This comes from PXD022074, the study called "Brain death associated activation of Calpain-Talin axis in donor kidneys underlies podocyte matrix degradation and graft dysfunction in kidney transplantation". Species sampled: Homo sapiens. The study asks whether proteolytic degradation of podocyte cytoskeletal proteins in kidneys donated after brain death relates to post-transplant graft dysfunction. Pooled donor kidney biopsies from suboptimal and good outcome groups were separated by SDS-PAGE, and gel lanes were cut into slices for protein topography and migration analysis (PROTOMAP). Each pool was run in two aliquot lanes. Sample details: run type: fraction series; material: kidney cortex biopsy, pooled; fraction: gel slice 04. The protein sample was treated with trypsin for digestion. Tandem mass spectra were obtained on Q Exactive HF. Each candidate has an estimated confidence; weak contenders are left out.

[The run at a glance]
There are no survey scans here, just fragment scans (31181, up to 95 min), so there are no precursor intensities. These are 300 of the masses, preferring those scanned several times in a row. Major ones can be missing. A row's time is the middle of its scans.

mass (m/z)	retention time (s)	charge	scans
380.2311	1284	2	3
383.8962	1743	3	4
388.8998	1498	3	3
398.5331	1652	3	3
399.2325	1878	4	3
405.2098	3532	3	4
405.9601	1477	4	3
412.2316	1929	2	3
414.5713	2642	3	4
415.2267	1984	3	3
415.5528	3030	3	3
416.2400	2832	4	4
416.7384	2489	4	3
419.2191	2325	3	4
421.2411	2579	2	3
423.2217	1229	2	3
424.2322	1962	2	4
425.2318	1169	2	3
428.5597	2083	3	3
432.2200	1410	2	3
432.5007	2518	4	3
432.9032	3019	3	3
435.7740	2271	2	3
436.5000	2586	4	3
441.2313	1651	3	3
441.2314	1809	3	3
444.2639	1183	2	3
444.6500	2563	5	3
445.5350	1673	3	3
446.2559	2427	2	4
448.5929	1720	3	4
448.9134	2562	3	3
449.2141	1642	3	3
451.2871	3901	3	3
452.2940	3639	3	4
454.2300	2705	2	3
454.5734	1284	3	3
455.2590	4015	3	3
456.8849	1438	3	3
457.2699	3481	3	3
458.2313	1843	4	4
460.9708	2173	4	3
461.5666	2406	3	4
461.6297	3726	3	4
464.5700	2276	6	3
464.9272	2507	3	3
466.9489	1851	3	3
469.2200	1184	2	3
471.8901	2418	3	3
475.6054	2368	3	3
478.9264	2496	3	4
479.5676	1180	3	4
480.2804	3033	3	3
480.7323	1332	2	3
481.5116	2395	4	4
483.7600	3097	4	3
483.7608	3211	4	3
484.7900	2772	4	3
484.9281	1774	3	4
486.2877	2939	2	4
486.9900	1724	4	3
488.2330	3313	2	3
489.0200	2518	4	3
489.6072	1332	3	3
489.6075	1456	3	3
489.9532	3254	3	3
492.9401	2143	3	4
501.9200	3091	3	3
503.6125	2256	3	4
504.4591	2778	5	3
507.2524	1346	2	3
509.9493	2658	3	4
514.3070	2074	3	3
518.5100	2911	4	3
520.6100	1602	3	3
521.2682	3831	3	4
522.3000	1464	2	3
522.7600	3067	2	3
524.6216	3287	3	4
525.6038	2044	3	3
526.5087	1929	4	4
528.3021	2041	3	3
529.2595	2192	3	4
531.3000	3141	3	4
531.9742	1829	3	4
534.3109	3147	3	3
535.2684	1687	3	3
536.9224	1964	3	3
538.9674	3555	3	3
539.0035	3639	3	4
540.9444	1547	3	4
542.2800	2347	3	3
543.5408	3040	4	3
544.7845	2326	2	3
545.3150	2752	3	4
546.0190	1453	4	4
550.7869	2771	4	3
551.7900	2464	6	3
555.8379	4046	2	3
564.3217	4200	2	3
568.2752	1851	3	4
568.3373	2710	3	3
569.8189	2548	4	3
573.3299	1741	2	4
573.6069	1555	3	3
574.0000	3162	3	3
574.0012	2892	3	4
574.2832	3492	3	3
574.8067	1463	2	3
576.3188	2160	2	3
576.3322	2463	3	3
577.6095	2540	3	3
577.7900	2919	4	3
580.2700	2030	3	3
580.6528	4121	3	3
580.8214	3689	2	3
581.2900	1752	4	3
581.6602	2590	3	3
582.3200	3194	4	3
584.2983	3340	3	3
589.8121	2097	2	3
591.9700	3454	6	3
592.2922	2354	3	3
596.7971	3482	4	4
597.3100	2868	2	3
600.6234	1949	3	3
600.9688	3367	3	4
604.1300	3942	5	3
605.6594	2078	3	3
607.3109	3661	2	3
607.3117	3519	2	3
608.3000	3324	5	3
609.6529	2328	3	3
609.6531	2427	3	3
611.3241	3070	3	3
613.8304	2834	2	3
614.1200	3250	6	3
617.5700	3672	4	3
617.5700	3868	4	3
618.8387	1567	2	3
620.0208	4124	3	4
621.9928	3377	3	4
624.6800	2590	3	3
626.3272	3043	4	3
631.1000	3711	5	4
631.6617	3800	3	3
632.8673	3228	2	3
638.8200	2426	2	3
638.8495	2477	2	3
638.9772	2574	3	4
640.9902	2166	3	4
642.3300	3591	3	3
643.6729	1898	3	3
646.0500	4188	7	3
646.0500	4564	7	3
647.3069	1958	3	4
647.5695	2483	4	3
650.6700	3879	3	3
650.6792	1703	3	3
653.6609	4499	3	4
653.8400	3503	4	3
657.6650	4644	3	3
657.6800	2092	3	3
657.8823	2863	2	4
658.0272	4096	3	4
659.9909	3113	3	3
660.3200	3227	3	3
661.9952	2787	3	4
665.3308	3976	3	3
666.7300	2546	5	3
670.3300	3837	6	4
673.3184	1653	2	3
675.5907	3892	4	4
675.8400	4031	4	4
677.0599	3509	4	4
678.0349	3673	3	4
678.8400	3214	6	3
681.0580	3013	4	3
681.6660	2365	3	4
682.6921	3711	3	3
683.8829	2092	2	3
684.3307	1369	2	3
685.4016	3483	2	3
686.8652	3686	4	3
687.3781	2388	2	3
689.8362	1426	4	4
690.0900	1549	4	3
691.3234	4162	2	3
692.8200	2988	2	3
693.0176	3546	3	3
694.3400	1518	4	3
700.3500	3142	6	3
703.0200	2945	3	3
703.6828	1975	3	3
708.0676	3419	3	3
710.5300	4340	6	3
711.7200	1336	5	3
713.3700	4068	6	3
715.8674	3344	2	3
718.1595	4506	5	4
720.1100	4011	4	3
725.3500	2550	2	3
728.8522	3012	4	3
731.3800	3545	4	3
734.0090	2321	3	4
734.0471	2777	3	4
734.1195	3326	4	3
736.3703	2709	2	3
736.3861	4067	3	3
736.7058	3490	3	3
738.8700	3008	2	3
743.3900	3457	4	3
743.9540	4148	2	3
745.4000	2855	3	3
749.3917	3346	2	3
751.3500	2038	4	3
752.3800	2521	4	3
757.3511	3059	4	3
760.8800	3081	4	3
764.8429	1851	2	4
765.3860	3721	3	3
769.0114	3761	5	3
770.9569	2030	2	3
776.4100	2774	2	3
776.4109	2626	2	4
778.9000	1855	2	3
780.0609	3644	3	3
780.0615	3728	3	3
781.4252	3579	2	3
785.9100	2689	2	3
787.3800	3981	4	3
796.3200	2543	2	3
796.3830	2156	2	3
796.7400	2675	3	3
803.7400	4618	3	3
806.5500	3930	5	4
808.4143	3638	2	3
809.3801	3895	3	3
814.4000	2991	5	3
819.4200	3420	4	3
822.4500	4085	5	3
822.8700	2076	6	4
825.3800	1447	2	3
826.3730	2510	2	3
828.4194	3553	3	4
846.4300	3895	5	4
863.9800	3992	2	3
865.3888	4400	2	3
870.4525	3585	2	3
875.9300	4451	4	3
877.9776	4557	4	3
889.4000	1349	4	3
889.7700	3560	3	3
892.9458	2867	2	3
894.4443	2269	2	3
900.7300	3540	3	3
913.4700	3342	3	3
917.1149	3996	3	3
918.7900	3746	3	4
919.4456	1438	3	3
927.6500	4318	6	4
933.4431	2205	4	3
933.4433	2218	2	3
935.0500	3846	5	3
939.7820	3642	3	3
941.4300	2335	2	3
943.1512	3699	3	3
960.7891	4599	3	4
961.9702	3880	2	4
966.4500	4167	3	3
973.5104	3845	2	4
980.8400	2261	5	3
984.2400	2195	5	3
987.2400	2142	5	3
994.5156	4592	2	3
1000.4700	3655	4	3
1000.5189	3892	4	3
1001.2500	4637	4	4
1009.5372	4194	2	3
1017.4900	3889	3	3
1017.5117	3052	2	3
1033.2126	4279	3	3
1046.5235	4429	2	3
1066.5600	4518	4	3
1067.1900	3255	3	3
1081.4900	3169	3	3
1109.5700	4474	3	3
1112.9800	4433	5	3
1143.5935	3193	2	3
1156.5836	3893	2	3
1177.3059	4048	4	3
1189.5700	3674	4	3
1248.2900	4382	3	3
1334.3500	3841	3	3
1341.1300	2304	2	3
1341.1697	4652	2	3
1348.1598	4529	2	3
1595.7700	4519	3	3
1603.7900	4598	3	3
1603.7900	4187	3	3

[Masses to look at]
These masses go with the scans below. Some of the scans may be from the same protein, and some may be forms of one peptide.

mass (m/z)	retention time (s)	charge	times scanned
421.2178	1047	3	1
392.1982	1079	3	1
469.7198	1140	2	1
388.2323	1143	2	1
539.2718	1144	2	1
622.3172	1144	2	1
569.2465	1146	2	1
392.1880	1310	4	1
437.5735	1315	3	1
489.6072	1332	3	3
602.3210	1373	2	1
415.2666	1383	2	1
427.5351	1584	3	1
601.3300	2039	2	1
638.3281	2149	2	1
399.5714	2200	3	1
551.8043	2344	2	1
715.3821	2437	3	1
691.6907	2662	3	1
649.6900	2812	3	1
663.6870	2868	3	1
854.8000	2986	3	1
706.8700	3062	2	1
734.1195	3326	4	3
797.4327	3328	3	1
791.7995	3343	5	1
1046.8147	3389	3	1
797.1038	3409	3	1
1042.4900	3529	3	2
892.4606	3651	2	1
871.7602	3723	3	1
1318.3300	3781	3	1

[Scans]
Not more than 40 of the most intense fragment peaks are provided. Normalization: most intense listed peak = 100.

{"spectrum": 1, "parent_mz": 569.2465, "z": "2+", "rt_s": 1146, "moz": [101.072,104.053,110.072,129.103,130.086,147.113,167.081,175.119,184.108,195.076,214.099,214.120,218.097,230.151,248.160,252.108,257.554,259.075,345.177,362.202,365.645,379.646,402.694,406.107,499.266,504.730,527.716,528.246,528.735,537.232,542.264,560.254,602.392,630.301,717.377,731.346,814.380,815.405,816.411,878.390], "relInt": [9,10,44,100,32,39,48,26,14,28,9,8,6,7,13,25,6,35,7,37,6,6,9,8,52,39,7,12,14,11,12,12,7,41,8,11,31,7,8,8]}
Peptide: QMM(ox)TMHNTK
Confidence: fair
Not ruled out: QM(ox)MTMHNTK (speculative)
These differ only in where the modification sits.
Explained peaks (first sequence): 101.072 a1 | 104.053 immonium M | 110.072 immonium H | 129.103 y1-18 | 130.086 y1-17 | 147.113 y1 | 230.151 y2-18 | 248.160 y2 | 345.177 y3-17 | 362.202 y3 | 379.646 b6-18^2 | 499.266 y4 | 630.301 y5 | 731.346 y6 | 878.390 y7

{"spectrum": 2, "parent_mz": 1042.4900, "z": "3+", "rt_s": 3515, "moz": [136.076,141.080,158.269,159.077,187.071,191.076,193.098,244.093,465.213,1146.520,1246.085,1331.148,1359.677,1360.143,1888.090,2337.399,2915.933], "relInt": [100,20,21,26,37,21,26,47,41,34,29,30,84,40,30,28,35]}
Peptide: DAGYGGISLAVEGPSKVDIQTEDLEDGTC(cam)K isolated at M+1
Confidence: tentative
Explained peaks: 136.076 immonium Y | 159.077 a2 | 187.071 b2 | 244.093 b3 | 465.213 y4 | 1246.085 y23^2 | 1331.148 y25^2

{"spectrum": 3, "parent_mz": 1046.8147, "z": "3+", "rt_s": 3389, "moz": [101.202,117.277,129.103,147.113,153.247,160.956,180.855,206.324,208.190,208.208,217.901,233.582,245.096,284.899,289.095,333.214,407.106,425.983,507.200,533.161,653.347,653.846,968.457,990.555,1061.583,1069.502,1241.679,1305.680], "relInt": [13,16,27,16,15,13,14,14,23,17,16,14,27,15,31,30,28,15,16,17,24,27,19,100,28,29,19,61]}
Peptide: MDC(cam)QETPEGYKVMYTPM(ox)APGNYLISVK
Confidence: tentative
Explained peaks: 129.103 y1-18 | 147.113 y1 | 245.096 internal-PM(ox) | 289.095 internal-C(cam)Q | 333.214 y3 | 407.106 b3 | 653.347 y12^2 | 653.846 y12^2 iso1 | 990.555 y9 | 1061.583 y10 | 1305.680 y12

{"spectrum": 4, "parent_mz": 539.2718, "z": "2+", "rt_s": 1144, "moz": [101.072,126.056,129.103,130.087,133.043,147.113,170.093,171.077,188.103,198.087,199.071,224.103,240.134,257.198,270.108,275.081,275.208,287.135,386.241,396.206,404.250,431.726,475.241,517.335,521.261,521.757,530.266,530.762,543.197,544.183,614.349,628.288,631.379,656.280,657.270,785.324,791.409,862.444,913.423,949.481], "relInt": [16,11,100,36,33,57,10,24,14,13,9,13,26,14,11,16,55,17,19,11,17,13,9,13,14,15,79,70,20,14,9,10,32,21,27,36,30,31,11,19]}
Peptide: QSAC(cam)NLEKK
Confidence: firm
Explained peaks: 101.072 a1 | 129.103 y1-18 | 130.087 y1-17 | 133.043 immonium C(cam) | 147.113 y1 | 188.103 a2 | 198.087 b2-18 | 199.071 b2-17 | 257.198 y2-18 | 270.108 b3-17 | 275.081 internal-C(cam)N | 275.208 y2 | 287.135 b3 | 386.241 y3-18 | 396.206 y6^2 | 404.250 y3 | 431.726 y7^2 | 475.241 y8^2 | 517.335 y4 | 530.266 precursor-18^2 | 530.762 precursor-17^2 | 543.197 b5-18 | 544.183 b5-17 | 614.349 y5-17 | 631.379 y5 | 656.280 b6-18 | 657.270 b6-17 | 785.324 b7-18 | 791.409 y6 | 862.444 y7 | 913.423 b8-18 | 949.481 y8

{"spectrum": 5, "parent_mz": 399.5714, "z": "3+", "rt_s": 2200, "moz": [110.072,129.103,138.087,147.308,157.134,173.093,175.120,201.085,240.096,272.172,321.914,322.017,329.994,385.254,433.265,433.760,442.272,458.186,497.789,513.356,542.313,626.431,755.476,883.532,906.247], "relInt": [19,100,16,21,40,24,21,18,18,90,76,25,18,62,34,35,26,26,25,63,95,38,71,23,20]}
Peptide: IAEQELKIPR
Confidence: firm
Explained peaks: 157.134 a2 | 173.093 internal-AE-28 | 175.120 y1 | 201.085 internal-AE | 272.172 y2 | 385.254 y3 | 433.265 y7-18^2 | 433.760 y7-17^2 | 442.272 y7^2 | 458.186 internal-AEQE | 497.789 y8-18^2 | 513.356 y4 | 542.313 y9^2 | 626.431 y5 | 755.476 y6 | 883.532 y7

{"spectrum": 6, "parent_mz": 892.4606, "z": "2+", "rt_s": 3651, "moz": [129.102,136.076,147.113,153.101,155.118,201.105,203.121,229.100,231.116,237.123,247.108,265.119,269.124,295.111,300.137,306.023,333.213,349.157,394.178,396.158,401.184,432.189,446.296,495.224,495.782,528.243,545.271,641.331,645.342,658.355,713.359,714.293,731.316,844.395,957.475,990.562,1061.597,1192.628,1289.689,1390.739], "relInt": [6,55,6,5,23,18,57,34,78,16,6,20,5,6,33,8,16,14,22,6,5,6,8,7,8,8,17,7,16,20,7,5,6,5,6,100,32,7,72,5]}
Peptide: VMYTPMAPGNYLISVK
Confidence: firm
Explained peaks: 129.102 y1-18 | 136.076 immonium Y | 147.113 y1 | 201.105 internal-PM-28 | 203.121 a2 | 229.100 internal-PM | 231.116 b2 | 237.123 internal-YT-28 | 247.108 internal-YT-18 | 265.119 internal-YT | 269.124 internal-PGN | 295.111 internal-MY | 300.137 internal-PMA | 333.213 y3 | 394.178 b3 | 396.158 internal-MYT | 401.184 internal-TPMA | 432.189 internal-PGNY | 446.296 y4 | 495.224 b4 | 495.782 y9^2 | 545.271 internal-PGNYL | 645.342 y12^2 | 658.355 internal-PGNYLI | 990.562 y9 | 1061.597 y10 | 1192.628 y11 | 1289.689 y12 | 1390.739 y13

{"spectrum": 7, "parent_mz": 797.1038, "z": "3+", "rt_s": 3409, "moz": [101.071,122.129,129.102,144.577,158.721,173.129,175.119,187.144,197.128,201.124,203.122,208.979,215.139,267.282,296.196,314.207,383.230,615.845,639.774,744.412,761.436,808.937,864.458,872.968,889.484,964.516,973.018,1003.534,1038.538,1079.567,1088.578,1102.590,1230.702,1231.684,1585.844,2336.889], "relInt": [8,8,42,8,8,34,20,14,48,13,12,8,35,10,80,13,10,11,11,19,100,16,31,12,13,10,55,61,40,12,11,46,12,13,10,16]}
Peptide: LTVMSLQESGLKVNQPASFAIR
Confidence: firm
Explained peaks: 101.071 immonium Q | 173.129 internal-TV-28 | 175.119 y1 | 187.144 a2 | 197.128 b2-18 | 201.124 internal-TV | 215.139 b2 | 296.196 b3-18 | 314.207 b3 | 615.845 y11^2 | 744.412 y14^2 | 761.436 y7 | 808.937 y15^2 | 864.458 y16-17^2 | 872.968 y16^2 | 889.484 y8 | 964.516 y18-17^2 | 973.018 y18^2 | 1003.534 y9 | 1038.538 y19^2 | 1079.567 y20-17^2 | 1102.590 y10 | 1230.702 y11

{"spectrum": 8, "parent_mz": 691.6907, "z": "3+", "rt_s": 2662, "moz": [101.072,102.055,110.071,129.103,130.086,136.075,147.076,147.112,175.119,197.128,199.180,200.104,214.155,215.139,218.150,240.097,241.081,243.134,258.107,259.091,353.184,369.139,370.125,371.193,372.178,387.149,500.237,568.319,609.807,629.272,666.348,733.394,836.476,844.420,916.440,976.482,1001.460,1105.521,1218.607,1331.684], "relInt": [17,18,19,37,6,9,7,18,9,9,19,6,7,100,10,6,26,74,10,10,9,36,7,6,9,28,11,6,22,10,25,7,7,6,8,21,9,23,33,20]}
Peptide: LEEEQIILEDQNC(cam)KLAK
Confidence: firm
Explained peaks: 101.072 immonium Q | 102.055 immonium E | 129.103 y1-18 | 130.086 y1-17 | 147.112 y1 | 215.139 a2 | 218.150 y2 | 240.097 internal-EQ-18 | 241.081 internal-EE-18 | 243.134 b2 | 258.107 internal-EQ | 259.091 internal-EE | 369.139 internal-EEQ-18 | 371.193 internal-EQI | 372.178 b3 | 387.149 internal-EEQ | 609.807 y10^2 | 629.272 b5 | 666.348 y11^2 | 733.394 y6 | 844.420 y7-17 | 976.482 y8 | 1105.521 y9 | 1218.607 y10 | 1331.684 y11

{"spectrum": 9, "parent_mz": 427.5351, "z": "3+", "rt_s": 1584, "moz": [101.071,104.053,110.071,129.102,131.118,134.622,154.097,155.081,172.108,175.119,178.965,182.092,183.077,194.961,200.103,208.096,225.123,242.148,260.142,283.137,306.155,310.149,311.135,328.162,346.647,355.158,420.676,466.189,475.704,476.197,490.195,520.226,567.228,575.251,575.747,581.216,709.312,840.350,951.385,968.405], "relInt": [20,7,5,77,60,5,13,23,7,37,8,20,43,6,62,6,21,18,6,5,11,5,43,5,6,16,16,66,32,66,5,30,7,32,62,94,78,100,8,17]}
Peptide: LQAQMKDC(cam)MR
Confidence: firm
Explained peaks: 101.071 immonium Q | 104.053 immonium M | 172.108 internal-QA-28 | 175.119 y1 | 200.103 internal-QA | 225.123 b2-17 | 242.148 b2 | 260.142 internal-MK | 306.155 y2 | 328.162 internal-QAQ | 346.647 y5-17^2 | 355.158 y5^2 | 420.676 y6^2 | 466.189 y3 | 475.704 y7-18^2 | 476.197 y7-17^2 | 520.226 y8^2 | 575.251 y9-18^2 | 575.747 y9-17^2 | 581.216 y4 | 709.312 y5 | 840.350 y6 | 951.385 y7-17 | 968.405 y7

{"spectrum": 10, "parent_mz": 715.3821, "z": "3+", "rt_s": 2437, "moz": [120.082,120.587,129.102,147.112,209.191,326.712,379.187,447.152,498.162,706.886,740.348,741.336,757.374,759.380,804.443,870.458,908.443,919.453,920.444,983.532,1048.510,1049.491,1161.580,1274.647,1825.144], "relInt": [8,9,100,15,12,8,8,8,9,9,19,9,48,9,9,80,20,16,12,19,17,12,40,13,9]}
Peptide: KLEEEQIILEDQNCKLAK
Confidence: good
Explained peaks: 129.102 y1-18 | 147.112 y1 | 379.187 b6^2 | 740.348 b6-17 | 757.374 b6 | 804.443 y7 | 870.458 b7 | 919.453 y8 | 983.532 b8 | 1048.510 y9 | 1161.580 y10

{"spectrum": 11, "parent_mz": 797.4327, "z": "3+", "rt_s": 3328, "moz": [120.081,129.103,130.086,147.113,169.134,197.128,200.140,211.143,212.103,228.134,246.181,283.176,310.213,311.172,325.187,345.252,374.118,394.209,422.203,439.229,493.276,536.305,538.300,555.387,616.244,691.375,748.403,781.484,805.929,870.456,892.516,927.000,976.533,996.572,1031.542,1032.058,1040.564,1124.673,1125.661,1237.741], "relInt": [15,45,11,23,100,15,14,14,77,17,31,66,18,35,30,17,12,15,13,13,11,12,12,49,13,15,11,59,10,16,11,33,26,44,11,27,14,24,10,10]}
Peptide: GGPVQVLEDEELKSQPEPLVVK
Confidence: firm
Explained peaks: 129.103 y1-18 | 130.086 y1-17 | 147.113 y1 | 169.134 internal-PV-28 | 197.128 internal-PV | 200.140 internal-VQ-28 | 211.143 internal-PL | 212.103 b3 | 228.134 internal-VQ | 246.181 y2 | 283.176 a4 | 310.213 internal-PLV | 311.172 b4 | 325.187 internal-PVQ | 345.252 y3 | 374.118 internal-EDE | 422.203 b5-17 | 439.229 b5 | 536.305 internal-PEPLV | 538.300 b6 | 555.387 y5 | 781.484 y7 | 805.929 y14^2 | 870.456 y15^2 | 892.516 y8-17 | 927.000 y16^2 | 976.533 y17^2 | 996.572 y9 | 1032.058 y18-17^2 | 1040.564 y18^2 | 1124.673 y10 | 1237.741 y11

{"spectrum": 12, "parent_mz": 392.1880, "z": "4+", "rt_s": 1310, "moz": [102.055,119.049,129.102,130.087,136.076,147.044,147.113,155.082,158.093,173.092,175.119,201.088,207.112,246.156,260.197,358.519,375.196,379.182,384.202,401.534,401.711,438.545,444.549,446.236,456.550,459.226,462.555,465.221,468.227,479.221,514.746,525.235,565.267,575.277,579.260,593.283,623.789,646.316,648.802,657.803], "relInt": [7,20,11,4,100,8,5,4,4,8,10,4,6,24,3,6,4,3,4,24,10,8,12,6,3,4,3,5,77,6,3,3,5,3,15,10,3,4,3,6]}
Peptide: YAEERDRAEAEAR
Confidence: firm
Explained peaks: 102.055 immonium E | 136.076 immonium Y | 158.093 y1-17 | 173.092 internal-AE-28 | 175.119 y1 | 201.088 internal-AE | 207.112 a2 | 246.156 y2 | 358.519 y9^3 | 375.196 y3 | 401.534 y10^3 | 401.711 y7^2 | 444.549 y11^3 | 446.236 y4 | 459.226 y8^2 | 468.227 y12^3 | 575.277 y5 | 593.283 y10-17^2 | 646.316 y6 | 657.803 y11-17^2

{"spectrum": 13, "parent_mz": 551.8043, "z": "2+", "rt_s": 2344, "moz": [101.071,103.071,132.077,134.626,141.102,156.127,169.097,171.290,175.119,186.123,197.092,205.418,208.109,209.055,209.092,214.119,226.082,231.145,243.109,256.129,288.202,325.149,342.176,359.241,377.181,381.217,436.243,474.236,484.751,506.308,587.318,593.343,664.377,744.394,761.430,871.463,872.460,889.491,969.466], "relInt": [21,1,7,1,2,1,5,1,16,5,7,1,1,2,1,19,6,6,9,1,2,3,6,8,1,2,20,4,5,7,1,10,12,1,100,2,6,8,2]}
Relative to scan 7, the neutral mass is about 1286.70 Da lighter. Shared peaks include that scan's y1, y7 and y8.
Peptide: VNQPASFAIR
Confidence: firm
Explained peaks: 101.071 immonium Q | 141.102 internal-PA-28 | 169.097 internal-PA | 175.119 y1 | 186.123 a2 | 197.092 b2-17 | 214.119 b2 | 243.109 internal-NQ | 256.129 internal-PAS | 288.202 y2 | 325.149 b3-17 | 342.176 b3 | 359.241 y3 | 377.181 internal-ASFA | 381.217 y7^2 | 436.243 y8-18^2 | 474.236 internal-PASFA | 506.308 y4 | 587.318 internal-PASFAI | 593.343 y5 | 664.377 y6 | 744.394 y7-17 | 761.430 y7 | 872.460 y8-17 | 889.491 y8

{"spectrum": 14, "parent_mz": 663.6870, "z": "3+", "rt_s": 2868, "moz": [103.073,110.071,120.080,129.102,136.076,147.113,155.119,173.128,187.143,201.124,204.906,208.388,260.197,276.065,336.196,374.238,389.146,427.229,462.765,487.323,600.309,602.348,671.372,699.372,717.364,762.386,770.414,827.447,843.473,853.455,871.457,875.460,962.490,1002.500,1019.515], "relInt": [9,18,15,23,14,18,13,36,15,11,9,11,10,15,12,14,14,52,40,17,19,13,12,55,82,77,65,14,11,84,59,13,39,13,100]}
Peptide: TSRAPSVATVGSIC(cam)DLNLK
Confidence: firm
Explained peaks: 129.102 y1-18 | 147.113 y1 | 173.128 internal-TV-28 | 201.124 internal-TV | 260.197 y2 | 276.065 internal-C(cam)D | 374.238 y3 | 389.146 internal-IC(cam)D | 427.229 b9-18^2 | 487.323 y4 | 600.309 b6 | 602.348 y5 | 699.372 b7 | 762.386 y6 | 770.414 b8 | 853.455 b9-18 | 871.457 b9 | 875.460 y7 | 962.490 y8 | 1002.500 y9-17 | 1019.515 y9

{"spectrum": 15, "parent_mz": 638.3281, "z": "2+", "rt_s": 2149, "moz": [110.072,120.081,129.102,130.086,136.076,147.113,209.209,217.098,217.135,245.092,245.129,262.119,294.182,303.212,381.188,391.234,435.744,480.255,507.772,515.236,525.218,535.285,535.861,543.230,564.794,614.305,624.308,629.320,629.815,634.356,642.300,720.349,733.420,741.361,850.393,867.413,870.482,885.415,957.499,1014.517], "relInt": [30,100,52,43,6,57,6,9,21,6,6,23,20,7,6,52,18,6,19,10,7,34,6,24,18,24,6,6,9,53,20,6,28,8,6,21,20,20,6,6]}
Peptide: FNGSHVVGSPFK
Confidence: firm
Explained peaks: 110.072 immonium H | 120.081 immonium F | 129.102 y1-18 | 130.086 y1-17 | 147.113 y1 | 217.135 internal-PF-28 | 245.092 b2-17 | 245.129 internal-PF | 262.119 b2 | 294.182 y2 | 381.188 internal-GSHV | 391.234 y3 | 435.744 y8^2 | 507.772 y10^2 | 515.236 a5 | 525.218 b5-18 | 535.285 y5 | 543.230 b5 | 564.794 y11^2 | 614.305 a6 | 629.320 precursor-18^2 | 629.815 precursor-17^2 | 634.356 y6 | 642.300 b6 | 733.420 y7 | 741.361 b7 | 867.413 b9-18 | 870.482 y8 | 885.415 b9

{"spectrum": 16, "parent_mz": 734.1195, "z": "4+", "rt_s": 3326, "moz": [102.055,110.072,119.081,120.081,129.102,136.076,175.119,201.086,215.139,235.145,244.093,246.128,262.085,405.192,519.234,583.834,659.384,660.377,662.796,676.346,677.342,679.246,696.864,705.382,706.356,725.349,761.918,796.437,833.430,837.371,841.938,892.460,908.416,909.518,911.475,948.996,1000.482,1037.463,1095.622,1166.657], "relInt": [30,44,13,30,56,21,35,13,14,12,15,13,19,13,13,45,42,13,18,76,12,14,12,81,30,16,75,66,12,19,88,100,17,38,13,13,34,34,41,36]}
Peptide: FSKVEDMAELTC(cam)LNEASVLHNLKER
Confidence: firm
Explained peaks: 102.055 immonium E | 110.072 immonium H | 120.081 immonium F | 175.119 y1 | 201.086 internal-AE | 215.139 internal-LT | 244.093 internal-NE | 262.085 internal-TC(cam) | 519.234 b9^2 | 583.834 y10^2 | 659.384 y5 | 696.864 y12-17^2 | 705.382 y12^2 | 761.918 y13^2 | 796.437 y6 | 833.430 y14-17^2 | 837.371 b7 | 841.938 y14^2 | 892.460 y15^2 | 908.416 b8 | 909.518 y7 | 948.996 y16^2 | 1037.463 b9 | 1095.622 y9 | 1166.657 y10

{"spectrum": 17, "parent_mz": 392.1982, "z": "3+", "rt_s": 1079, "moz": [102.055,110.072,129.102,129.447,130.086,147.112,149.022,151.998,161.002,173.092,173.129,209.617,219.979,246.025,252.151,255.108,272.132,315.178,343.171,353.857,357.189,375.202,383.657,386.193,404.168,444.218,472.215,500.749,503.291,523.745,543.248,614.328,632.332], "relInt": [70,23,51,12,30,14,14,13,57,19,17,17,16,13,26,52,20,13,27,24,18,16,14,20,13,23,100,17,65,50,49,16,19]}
Peptide: DRAEAEAREK
Confidence: firm
Explained peaks: 102.055 immonium E | 129.102 y1-18 | 130.086 y1-17 | 147.112 y1 | 252.151 y4^2 | 255.108 b2-17 | 272.132 b2 | 315.178 a3 | 343.171 b3 | 353.857 y9^3 | 357.189 internal-RAE | 386.193 precursor-18^3 | 444.218 a4 | 472.215 b4 | 503.291 y4 | 543.248 b5 | 614.328 y5-18 | 632.332 y5

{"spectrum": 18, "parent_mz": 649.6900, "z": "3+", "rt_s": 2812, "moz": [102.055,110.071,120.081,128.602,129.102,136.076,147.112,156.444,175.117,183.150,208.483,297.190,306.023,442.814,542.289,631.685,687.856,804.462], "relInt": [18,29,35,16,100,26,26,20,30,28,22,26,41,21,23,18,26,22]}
Peptide: no reliable match

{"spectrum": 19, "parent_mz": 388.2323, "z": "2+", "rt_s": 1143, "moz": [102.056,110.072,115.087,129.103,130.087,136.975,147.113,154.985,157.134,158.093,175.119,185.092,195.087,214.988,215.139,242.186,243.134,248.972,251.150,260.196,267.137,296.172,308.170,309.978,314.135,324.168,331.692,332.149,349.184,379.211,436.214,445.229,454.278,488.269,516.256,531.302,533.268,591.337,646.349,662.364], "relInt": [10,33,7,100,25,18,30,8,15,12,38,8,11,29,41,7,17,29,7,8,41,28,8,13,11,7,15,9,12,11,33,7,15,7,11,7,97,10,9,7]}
Peptide: LAHGHLK
Confidence: firm
Explained peaks: 110.072 immonium H | 129.103 y1-18 | 130.087 y1-17 | 147.113 y1 | 157.134 a2 | 242.186 y2-18 | 260.196 y2 | 296.172 y5^2 | 308.170 internal-GHL | 331.692 y6^2 | 332.149 internal-HGH | 379.211 b4 | 445.229 internal-HGHL | 454.278 y4 | 591.337 y5

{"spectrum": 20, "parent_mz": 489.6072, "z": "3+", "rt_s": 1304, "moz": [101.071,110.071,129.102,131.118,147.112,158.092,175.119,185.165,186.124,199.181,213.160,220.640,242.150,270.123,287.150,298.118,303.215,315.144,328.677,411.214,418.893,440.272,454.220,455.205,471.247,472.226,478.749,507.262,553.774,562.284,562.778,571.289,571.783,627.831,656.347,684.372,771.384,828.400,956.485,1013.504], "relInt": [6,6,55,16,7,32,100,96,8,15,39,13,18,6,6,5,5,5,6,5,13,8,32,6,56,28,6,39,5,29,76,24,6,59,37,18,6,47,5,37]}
Peptide: VLLQGKGDSEHKR
Confidence: firm
Explained peaks: 101.071 immonium Q | 110.071 immonium H | 158.092 y1-17 | 175.119 y1 | 185.165 a2 | 186.124 internal-GK | 213.160 b2 | 220.640 y3^2 | 242.150 internal-LQ | 303.215 y2 | 328.677 y5^2 | 418.893 y11^3 | 440.272 y3 | 478.749 y8^2 | 507.262 y9^2 | 562.284 y10-18^2 | 562.778 y10-17^2 | 571.289 y10^2 | 627.831 y11^2 | 656.347 y5 | 684.372 y12^2 | 771.384 y6 | 828.400 y7 | 956.485 y8 | 1013.504 y9

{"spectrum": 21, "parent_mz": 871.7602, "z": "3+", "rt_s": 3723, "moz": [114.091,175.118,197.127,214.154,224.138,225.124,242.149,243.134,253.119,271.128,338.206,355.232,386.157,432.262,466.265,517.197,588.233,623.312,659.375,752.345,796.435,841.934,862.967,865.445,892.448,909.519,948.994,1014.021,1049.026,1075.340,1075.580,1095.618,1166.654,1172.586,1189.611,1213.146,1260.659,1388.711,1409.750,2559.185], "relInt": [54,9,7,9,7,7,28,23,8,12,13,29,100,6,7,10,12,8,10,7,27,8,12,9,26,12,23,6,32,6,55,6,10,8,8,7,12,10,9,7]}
Against scan 16, the neutral mass is about 320.19 Da lighter. Shared peaks include that scan's y5, y6, y7, y9, y10, y14^2, y15^2 and y16^2. Moved by the same mass: scan 16's b8 to 588.233 (b5 here).
Peptide: (ac)-VEDMAELTC(cam)LNEASVLHNLKER
Confidence: good
Explained peaks: 114.091 a1 | 175.118 y1 | 243.134 a2 | 253.119 b2-18 | 271.128 b2 | 386.157 b3 | 432.262 y3 | 517.197 b4 | 588.233 b5 | 659.375 y5 | 796.435 y6 | 841.934 y14^2 | 892.448 y15^2 | 909.519 y7 | 948.994 y16^2 | 1049.026 y18^2 | 1095.618 y9 | 1166.654 y10 | 1409.750 y12

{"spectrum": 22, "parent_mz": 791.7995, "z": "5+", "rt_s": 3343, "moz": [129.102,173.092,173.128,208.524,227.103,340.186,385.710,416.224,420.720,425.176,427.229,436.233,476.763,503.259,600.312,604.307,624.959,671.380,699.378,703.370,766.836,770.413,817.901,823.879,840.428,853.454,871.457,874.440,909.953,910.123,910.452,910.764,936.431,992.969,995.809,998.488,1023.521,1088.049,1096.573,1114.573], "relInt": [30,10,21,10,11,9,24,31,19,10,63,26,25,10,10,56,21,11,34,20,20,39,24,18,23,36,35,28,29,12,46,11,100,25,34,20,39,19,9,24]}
Compared with scan 14, the neutral mass is about 1965.92 Da heavier. Shared peaks include that scan's b6, b7, b8 and b9.
Peptide: TSRAPSVATVGSIC(cam)DLNLKIPEINSSDMSAHVTSPSGR
Confidence: good
Explained peaks: 173.092 internal-AT | 227.103 internal-PE | 340.186 internal-IPE | 385.710 b8^2 | 416.224 b4 | 420.720 y8^2 | 427.229 b9-18^2 | 436.233 b9^2 | 476.763 b10-18^2 | 503.259 y5 | 600.312 b6 | 604.307 y6 | 671.380 a7 | 699.378 b7 | 703.370 y7 | 766.836 y15^2 | 770.413 b8 | 840.428 y8 | 853.454 b9-18 | 871.457 b9 | 910.123 y25^3 | 936.431 y18^2 | 992.969 y19^2 | 995.809 y28^3 | 998.488 y10 | 1096.573 b12-18 | 1114.573 b12

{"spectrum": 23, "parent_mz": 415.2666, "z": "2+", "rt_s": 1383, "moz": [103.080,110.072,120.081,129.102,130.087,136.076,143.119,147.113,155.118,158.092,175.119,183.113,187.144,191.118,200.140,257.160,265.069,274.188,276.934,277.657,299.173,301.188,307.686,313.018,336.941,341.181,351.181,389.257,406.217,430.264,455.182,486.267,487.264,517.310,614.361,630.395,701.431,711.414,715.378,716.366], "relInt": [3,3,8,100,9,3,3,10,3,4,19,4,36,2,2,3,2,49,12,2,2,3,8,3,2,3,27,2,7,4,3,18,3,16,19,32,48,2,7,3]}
Peptide: KALQTLR
Confidence: firm
Explained peaks: 158.092 y1-17 | 175.119 y1 | 183.113 b2-17 | 200.140 b2 | 517.310 y4 | 630.395 y5 | 701.431 y6

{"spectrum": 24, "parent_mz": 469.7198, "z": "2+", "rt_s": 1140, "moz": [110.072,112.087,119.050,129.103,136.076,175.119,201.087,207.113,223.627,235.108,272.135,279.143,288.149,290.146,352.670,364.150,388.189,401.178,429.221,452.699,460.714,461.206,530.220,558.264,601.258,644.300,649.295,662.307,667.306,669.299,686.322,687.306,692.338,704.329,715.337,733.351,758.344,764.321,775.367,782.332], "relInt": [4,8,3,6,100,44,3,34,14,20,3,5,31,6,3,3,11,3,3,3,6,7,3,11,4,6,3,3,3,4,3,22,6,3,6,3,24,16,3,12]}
Peptide: YAEERDR
Confidence: firm
Explained peaks: 112.087 immonium R-17 | 136.076 immonium Y | 175.119 y1 | 201.087 internal-AE | 207.113 a2 | 235.108 b2 | 272.135 y2-18 | 279.143 y4-18^2 | 288.149 y4^2 | 290.146 y2 | 352.670 y5^2 | 364.150 b3 | 388.189 y6^2 | 401.178 internal-ERD | 429.221 y3-17 | 460.714 precursor-18^2 | 461.206 precursor-17^2 | 530.220 internal-EERD | 558.264 y4-17 | 649.295 b5 | 686.322 y5-18 | 687.306 y5-17 | 704.329 y5 | 758.344 y6-17 | 764.321 b6 | 775.367 y6

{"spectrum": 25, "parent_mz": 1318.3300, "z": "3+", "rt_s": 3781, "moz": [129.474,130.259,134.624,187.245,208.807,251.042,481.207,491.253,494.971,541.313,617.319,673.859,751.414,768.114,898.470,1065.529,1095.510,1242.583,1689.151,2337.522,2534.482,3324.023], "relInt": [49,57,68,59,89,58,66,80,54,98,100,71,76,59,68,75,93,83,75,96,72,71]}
Peptide: VRVGEPGQAGNPALVSAYGTGLEGGTTGIQSEFFINTTR isolated at M+1
Confidence: tentative
Not ruled out: VRVGEPGQAGNPALVSAYGTGLEGGTTGIQ(deam)SEFFINTTR (speculative)
The 1 Da shift has two readings: isotope or deamidation.
Explained peaks (first sequence): 491.253 y4 | 541.313 b5 | 617.319 b13^2 | 673.859 b14^2 | 751.414 y6 | 898.470 y7 | 1065.529 b11

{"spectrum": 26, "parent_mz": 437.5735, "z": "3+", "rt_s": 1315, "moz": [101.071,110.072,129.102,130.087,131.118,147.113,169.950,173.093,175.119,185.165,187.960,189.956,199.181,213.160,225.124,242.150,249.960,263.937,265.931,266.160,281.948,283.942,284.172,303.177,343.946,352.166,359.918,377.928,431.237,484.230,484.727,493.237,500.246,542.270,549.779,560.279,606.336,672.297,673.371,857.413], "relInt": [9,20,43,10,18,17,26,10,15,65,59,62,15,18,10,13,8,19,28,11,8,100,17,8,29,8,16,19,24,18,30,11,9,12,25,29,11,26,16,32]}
Compared with scan 20, this peptide measures about 156.10 Da lighter. The peaks in common include that scan's b2. Moved by the same mass: that scan's y2 to 147.113 (y1 here), y3 to 284.172 (y2 here), y5 to 500.246 (y4 here), y7 to 672.297 (y6 here), y9 to 857.413 (y8 here).
Peptide: VLLQGKGDSEHK
Confidence: firm
Explained peaks: 101.071 immonium Q | 110.072 immonium H | 129.102 y1-18 | 130.087 y1-17 | 147.113 y1 | 185.165 a2 | 213.160 b2 | 266.160 y2-18 | 284.172 y2 | 484.230 y9-18^2 | 484.727 y9-17^2 | 493.237 y9^2 | 500.246 y4 | 549.779 y10^2 | 672.297 y6 | 857.413 y8

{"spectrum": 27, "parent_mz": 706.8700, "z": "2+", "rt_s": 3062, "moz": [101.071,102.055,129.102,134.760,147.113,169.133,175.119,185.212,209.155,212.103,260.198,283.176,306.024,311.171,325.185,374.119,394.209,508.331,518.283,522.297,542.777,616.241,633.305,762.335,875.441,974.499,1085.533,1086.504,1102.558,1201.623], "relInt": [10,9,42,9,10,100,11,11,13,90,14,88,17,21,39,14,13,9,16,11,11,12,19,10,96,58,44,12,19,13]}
Against scan 11, the neutral mass is about 977.55 Da lighter. Shared peaks include scan 11's b3, b4 and y1. Shifted by that mass: that scan's y11 to 260.198 (y2 here).
Peptide: GGPVQVLEDEELK
Confidence: firm
Explained peaks: 101.071 immonium Q | 102.055 immonium E | 129.102 y1-18 | 147.113 y1 | 212.103 b3 | 260.198 y2 | 283.176 a4 | 311.171 b4 | 325.185 internal-PVQ | 374.119 internal-EDE | 518.283 y4 | 542.777 y9-18^2 | 633.305 y5 | 875.441 y7 | 974.499 y8 | 1085.533 y9-17 | 1102.558 y9 | 1201.623 y10

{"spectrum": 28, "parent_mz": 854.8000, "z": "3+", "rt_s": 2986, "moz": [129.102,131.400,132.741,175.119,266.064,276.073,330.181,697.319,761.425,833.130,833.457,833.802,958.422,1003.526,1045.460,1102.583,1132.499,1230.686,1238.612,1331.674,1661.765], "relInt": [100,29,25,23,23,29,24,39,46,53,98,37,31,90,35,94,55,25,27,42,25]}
Peptide: RLTVM(ox)SLQESGLKVNQPASFAIR isolated at M+1
Confidence: tentative
Explained peaks: 175.119 y1 | 761.425 y7 | 833.130 precursor-64^3 | 1003.526 y9 | 1102.583 y10 | 1230.686 y11 | 1331.674 b12

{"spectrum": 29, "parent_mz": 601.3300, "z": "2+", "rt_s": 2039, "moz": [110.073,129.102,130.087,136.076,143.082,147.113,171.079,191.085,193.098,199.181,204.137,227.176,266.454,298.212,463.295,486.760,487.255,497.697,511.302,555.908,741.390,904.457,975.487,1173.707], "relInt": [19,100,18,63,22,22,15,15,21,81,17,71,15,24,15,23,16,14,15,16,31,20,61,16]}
Peptide: ILAYTEGLHGK
Confidence: firm
Explained peaks: 110.073 immonium H | 129.102 y1-18 | 130.087 y1-17 | 136.076 immonium Y | 147.113 y1 | 199.181 a2 | 204.137 y2 | 227.176 b2 | 298.212 b3 | 511.302 y5 | 741.390 y7 | 904.457 y8 | 975.487 y9

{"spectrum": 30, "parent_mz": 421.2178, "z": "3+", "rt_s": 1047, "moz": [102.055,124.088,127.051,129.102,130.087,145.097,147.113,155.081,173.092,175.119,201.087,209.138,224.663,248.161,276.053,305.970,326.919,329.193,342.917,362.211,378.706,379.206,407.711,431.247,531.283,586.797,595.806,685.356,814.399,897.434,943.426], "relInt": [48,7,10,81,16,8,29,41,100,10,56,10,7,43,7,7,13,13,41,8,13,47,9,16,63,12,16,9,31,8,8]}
Peptide: AEAEAREKETK
Confidence: firm
Explained peaks: 102.055 immonium E | 129.102 y1-18 | 130.087 y1-17 | 147.113 y1 | 173.092 a2 | 201.087 b2 | 248.161 y2 | 431.247 y7^2 | 531.283 y9^2 | 586.797 y10-18^2 | 595.806 y10^2

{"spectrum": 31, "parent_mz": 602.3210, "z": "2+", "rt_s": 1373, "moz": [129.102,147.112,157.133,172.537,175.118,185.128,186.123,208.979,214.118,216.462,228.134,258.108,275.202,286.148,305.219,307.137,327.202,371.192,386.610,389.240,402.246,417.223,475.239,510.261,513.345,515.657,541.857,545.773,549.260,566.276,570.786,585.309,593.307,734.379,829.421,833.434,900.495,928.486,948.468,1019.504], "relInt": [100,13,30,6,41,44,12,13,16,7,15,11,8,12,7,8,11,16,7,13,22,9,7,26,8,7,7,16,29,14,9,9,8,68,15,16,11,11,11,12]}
Peptide: LAADVGKSGTER
Confidence: firm
Explained peaks: 157.133 a2 | 175.118 y1 | 185.128 b2 | 186.123 internal-GK | 258.108 internal-AAD | 286.148 y2-18 | 371.192 b4 | 417.223 y8^2 | 510.261 y10^2 | 545.773 y11^2 | 549.260 y5 | 593.307 precursor-18^2 | 734.379 y7 | 833.434 y8 | 900.495 b10 | 948.468 y9 | 1019.504 y10

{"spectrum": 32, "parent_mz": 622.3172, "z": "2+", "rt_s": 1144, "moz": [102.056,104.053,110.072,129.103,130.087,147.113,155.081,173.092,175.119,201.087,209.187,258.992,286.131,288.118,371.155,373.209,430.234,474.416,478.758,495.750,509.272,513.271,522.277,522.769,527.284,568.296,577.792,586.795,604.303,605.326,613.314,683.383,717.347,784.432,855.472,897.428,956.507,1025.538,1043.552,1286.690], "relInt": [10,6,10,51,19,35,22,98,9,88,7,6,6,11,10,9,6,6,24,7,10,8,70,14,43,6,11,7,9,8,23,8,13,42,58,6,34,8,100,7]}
Peptide: AESTATRPGPEK
Confidence: firm
Explained peaks: 102.056 immonium E | 129.103 y1-18 | 130.087 y1-17 | 147.113 y1 | 155.081 internal-PG | 173.092 a2 | 201.087 b2 | 288.118 b3 | 371.155 b4-18 | 373.209 y3 | 430.234 y4 | 478.758 y9^2 | 509.272 y5-18 | 513.271 y10-18^2 | 522.277 y10^2 | 527.284 y5 | 577.792 y11-18^2 | 586.795 y11^2 | 613.314 precursor-18^2 | 683.383 y6 | 717.347 b7 | 784.432 y7 | 855.472 y8 | 956.507 y9 | 1025.538 y10-18 | 1043.552 y10

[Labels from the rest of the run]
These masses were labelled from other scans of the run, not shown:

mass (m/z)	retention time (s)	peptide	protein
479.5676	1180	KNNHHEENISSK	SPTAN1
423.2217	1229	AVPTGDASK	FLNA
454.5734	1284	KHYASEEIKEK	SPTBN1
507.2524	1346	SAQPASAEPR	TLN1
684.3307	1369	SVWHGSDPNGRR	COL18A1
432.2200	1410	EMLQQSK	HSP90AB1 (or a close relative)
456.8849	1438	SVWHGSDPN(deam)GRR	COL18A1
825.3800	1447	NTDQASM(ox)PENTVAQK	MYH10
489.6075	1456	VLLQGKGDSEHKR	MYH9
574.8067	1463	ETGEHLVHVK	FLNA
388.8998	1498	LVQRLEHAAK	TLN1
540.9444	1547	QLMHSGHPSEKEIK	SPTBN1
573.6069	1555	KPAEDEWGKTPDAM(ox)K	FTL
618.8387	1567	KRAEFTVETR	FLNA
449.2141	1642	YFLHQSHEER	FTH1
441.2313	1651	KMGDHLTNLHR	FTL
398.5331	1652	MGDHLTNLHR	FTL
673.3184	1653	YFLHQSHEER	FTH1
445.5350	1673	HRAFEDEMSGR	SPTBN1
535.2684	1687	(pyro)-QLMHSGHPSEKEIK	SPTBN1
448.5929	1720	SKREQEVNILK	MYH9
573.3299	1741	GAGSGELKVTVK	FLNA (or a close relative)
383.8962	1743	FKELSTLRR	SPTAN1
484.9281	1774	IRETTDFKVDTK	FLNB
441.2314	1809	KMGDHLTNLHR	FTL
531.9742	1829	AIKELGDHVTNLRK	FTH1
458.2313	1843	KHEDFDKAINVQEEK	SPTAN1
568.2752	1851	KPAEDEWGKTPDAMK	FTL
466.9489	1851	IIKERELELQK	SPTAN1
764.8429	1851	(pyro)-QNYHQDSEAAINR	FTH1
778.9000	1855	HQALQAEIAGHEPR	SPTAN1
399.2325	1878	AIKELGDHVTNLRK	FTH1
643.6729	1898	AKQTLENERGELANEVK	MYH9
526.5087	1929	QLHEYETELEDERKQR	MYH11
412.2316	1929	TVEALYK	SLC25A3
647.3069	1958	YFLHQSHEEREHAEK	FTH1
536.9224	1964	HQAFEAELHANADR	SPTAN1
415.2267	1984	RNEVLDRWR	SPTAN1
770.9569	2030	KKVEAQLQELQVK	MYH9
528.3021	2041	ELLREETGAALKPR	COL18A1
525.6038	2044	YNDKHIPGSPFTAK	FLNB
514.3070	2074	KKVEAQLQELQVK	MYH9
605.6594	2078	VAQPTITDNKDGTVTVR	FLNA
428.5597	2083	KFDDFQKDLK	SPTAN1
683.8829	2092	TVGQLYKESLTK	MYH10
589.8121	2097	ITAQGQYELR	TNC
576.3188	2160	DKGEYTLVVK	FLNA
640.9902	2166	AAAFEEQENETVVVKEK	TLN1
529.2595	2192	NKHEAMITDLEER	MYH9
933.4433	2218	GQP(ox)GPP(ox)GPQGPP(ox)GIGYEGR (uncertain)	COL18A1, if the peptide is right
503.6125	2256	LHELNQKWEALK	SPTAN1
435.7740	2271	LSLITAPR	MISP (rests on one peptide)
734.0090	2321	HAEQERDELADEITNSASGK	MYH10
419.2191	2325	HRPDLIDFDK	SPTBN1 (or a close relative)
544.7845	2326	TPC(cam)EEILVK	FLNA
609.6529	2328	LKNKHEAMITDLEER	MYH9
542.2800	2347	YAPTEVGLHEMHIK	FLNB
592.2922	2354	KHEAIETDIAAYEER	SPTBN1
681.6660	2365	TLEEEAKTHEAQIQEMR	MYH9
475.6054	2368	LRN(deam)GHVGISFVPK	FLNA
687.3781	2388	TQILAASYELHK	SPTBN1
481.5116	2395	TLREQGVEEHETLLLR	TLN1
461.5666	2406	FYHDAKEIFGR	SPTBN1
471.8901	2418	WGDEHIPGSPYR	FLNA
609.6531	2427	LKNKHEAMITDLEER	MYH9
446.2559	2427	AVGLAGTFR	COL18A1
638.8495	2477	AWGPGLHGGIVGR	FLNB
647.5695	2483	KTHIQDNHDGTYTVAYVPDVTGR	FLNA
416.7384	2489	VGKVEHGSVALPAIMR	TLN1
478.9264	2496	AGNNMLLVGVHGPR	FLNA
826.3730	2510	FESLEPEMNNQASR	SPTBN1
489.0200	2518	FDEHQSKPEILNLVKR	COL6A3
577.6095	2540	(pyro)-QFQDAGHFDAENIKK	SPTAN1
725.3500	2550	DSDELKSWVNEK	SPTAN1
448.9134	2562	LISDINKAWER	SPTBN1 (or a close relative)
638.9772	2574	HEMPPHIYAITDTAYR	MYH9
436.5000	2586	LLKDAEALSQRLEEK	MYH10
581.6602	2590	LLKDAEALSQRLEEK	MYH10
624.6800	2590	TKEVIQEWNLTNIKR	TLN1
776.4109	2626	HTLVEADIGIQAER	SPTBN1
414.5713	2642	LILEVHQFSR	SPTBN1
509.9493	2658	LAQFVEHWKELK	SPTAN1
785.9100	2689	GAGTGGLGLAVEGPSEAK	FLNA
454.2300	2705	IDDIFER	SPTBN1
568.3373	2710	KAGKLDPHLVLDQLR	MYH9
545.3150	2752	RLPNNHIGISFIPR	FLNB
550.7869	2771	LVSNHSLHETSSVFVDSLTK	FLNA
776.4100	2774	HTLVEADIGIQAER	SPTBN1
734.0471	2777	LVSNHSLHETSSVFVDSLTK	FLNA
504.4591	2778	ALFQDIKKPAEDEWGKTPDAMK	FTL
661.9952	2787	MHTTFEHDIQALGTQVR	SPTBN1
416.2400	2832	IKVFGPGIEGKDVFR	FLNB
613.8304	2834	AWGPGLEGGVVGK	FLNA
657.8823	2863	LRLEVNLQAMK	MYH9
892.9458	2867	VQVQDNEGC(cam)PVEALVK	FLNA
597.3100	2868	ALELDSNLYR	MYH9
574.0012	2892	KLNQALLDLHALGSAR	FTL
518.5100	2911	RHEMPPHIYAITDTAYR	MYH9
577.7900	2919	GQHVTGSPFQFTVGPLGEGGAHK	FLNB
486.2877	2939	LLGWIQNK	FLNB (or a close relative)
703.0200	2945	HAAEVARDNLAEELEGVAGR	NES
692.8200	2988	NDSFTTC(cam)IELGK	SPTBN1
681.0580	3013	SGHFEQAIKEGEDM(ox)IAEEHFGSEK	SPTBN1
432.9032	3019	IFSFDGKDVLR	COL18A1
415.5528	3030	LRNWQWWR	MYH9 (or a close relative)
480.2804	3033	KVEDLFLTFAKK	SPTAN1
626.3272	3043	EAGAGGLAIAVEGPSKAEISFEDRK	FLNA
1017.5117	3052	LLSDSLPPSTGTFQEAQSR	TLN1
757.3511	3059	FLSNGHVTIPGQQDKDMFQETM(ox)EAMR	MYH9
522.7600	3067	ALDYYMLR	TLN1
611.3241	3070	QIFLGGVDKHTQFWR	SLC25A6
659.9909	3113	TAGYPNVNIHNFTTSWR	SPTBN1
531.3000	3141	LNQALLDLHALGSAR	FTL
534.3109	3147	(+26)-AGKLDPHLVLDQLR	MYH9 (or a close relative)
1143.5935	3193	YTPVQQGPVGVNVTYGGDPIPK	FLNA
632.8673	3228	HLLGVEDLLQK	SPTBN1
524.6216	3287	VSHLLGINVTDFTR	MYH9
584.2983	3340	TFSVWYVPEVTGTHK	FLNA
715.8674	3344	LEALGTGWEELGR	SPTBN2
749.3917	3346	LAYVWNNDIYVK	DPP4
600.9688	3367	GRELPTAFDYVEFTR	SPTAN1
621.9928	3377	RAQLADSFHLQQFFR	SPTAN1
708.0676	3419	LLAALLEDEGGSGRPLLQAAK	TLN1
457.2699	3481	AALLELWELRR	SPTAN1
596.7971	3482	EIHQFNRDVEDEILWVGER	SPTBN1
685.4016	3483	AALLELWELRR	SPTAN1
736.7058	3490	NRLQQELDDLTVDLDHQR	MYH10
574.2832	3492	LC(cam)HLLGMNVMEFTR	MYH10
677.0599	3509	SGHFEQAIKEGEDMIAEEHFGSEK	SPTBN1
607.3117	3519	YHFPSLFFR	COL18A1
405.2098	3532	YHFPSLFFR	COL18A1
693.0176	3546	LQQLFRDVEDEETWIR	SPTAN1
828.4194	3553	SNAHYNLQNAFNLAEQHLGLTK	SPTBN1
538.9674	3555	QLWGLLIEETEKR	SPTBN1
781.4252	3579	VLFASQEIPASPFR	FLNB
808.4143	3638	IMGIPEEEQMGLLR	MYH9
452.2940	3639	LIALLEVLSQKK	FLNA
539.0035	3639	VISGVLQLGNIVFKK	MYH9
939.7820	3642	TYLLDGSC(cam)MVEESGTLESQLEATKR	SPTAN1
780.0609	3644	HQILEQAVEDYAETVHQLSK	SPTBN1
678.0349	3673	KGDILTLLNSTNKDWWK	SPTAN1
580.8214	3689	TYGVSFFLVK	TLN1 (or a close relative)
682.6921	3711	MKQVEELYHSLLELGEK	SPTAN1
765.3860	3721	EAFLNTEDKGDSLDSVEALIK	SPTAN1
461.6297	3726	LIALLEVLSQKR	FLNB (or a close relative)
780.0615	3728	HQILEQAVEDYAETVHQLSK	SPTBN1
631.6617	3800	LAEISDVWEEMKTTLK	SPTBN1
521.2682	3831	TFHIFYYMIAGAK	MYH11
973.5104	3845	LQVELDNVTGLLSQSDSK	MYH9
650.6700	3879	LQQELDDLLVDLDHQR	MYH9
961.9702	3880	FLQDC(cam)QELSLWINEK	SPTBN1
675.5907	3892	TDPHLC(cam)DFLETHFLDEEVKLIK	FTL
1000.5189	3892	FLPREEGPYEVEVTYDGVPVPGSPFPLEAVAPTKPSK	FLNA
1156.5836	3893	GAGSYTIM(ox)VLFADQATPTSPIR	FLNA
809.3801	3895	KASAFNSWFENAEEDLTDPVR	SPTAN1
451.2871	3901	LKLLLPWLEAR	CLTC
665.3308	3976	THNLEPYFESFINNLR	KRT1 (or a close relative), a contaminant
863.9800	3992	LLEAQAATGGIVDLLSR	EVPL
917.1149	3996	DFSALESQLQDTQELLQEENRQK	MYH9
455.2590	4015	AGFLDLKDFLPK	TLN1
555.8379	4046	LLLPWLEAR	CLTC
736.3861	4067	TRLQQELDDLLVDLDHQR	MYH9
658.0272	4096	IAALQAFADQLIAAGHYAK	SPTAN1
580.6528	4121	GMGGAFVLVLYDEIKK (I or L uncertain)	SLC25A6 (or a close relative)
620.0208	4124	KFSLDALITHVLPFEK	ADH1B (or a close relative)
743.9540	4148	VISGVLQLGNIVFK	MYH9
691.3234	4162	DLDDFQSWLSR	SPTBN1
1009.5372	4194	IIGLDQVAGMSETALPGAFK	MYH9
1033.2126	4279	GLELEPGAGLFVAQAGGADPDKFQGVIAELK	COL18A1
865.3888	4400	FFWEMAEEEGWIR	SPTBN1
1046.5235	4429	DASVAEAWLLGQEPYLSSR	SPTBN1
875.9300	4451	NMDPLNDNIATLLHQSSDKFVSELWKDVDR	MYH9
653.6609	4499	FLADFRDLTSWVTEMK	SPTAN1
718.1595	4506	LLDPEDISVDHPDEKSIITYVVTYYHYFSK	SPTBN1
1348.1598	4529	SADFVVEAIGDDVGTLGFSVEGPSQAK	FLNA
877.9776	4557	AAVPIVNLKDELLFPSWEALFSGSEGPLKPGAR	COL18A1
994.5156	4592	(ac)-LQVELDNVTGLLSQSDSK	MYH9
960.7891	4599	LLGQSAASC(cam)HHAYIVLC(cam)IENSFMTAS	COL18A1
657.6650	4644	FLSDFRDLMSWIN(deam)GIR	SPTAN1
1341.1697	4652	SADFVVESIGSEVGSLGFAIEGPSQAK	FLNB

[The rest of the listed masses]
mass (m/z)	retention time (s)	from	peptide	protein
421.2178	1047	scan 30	AEAEAREKETK	MYH9 (or a close relative)
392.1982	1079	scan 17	DRAEAEAREK	MYH9 (or a close relative)
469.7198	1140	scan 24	YAEERDR	MYH9 (or a close relative)
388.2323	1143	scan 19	LAHGHLK	SYNE2
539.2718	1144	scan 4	QSAC(cam)NLEKK	MYH9
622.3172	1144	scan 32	AESTATRPGPEK	SLC47A2
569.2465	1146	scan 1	QMM(ox)TMHNTK (site uncertain)	MT-ATP6
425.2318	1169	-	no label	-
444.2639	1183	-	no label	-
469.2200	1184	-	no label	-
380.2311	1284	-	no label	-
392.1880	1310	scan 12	YAEERDRAEAEAR	MYH9 (or a close relative)
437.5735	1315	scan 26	VLLQGKGDSEHK	MYH9
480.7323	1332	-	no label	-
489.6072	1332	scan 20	VLLQGKGDSEHKR	MYH9
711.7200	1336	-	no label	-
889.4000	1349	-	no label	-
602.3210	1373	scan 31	LAADVGKSGTER	SLC25A6
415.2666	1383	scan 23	KALQTLR	SLC2A5
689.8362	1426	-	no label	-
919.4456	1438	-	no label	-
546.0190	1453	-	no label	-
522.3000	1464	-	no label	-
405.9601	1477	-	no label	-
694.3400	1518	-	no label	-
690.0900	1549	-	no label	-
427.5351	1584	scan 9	LQAQMKDC(cam)MR	MYH9
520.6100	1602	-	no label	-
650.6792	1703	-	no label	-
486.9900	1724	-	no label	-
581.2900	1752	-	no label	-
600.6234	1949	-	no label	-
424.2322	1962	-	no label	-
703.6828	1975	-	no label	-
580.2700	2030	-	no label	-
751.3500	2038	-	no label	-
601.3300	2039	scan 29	ILAYTEGLHGK	LRBA
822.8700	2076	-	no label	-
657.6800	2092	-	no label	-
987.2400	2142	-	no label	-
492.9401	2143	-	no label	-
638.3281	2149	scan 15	FNGSHVVGSPFK	FLNB
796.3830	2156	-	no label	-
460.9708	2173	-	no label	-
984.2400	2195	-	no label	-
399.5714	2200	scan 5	IAEQELKIPR	SYNE2
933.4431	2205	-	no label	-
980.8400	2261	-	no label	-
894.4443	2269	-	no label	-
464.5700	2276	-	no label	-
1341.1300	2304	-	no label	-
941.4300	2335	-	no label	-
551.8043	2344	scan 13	VNQPASFAIR	FLNB
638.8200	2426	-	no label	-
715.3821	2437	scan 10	KLEEEQIILEDQNCKLAK	MYH9
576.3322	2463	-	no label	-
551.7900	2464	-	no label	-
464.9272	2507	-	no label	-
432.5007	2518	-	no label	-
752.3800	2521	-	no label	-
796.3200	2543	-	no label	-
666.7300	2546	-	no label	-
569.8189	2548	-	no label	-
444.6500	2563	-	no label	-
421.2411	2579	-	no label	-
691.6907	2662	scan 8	LEEEQIILEDQNC(cam)KLAK	MYH9
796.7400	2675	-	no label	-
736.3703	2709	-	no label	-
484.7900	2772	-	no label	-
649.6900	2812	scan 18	no label	-
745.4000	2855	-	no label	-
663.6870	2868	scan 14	TSRAPSVATVGSIC(cam)DLNLK	FLNB
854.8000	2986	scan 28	RLTVM(ox)SLQESGLKVNQPASFAIR isolated at M+1 (uncertain)	FLNB, if the peptide is right
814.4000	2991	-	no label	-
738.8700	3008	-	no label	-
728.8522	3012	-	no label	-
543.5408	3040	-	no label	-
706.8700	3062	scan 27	GGPVQVLEDEELK	SELENBP1
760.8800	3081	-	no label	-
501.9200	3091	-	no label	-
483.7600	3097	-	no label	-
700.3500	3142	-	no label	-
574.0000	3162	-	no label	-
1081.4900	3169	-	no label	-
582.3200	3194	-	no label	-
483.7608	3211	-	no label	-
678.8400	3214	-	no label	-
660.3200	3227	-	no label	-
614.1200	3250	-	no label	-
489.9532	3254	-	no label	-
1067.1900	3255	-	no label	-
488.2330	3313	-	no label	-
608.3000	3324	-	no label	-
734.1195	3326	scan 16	FSKVEDMAELTC(cam)LNEASVLHNLKER	MYH9
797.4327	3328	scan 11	GGPVQVLEDEELKSQPEPLVVK	SELENBP1
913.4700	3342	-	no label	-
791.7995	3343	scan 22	TSRAPSVATVGSIC(cam)DLNLKIPEINSSDMSAHVTSPSGR	FLNB
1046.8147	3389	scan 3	MDC(cam)QETPEGYKVMYTPM(ox)APGNYLISVK (uncertain)	FLNB, if the peptide is right
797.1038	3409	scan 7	LTVMSLQESGLKVNQPASFAIR	FLNB
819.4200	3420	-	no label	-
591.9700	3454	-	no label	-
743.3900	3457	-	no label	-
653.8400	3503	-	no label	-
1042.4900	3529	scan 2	DAGYGGISLAVEGPSKVDIQTEDLEDGTC(cam)K isolated at M+1 (uncertain)	FLNB, if the peptide is right
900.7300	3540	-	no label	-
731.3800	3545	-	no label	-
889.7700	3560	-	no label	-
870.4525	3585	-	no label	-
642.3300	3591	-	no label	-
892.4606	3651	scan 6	VMYTPMAPGNYLISVK	FLNB
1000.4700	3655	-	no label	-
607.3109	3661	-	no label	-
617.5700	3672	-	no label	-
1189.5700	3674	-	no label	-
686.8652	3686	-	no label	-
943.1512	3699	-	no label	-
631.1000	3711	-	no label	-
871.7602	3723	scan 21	(ac)-VEDMAELTC(cam)LNEASVLHNLKER	MYH9
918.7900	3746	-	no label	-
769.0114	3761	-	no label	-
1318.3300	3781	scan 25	VRVGEPGQAGNPALVSAYGTGLEGGTTGIQSEFFINTTR isolated at M+1 (uncertain)	FLNB, if the peptide is right
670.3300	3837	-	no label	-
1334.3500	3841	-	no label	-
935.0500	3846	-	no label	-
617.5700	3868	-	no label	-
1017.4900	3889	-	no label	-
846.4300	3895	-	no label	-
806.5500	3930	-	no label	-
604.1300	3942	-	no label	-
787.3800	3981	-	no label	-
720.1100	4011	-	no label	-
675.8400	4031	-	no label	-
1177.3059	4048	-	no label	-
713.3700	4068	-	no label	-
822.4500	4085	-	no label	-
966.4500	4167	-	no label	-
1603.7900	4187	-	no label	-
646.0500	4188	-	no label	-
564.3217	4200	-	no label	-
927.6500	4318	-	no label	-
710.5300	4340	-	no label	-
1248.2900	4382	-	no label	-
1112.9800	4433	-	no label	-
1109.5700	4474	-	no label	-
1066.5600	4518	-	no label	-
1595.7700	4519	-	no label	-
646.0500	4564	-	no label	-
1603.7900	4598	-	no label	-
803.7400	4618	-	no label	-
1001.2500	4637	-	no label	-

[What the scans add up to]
- Scans 4, 8, 9, 10, 12, 16, 17, 20, 21, 24, 26 and 30: 12 peptides of Myosin-9 (MYH9, P35579). These scans cover residues 80-104, 975-992, 1235-1247, 1434-1442, 1460-1477 and 1643-1652 of its 1960 residues. 4 of the peptides could also come from a close relative.
- Scans 5 and 19: 2 peptides of Nesprin-2 (SYNE2, Q8WXH0). These scans cover residues 248-257 and 4758-4764 of its 6885 residues.
- Scans 6, 7, 13, 14, 15 and 22: 6 peptides of Filamin-B (FLNB, O75369). These scans cover residues 2102-2139, 2290-2311, 2361-2372 and 2440-2455 of its 2602 residues. Scans 2, 3, 25 and 28 may belong here too.
- Scans 11 and 27: 2 peptides of Methanethiol oxidase (SELENBP1, Q13228). These scans cover residues 358-379 of its 472 residues.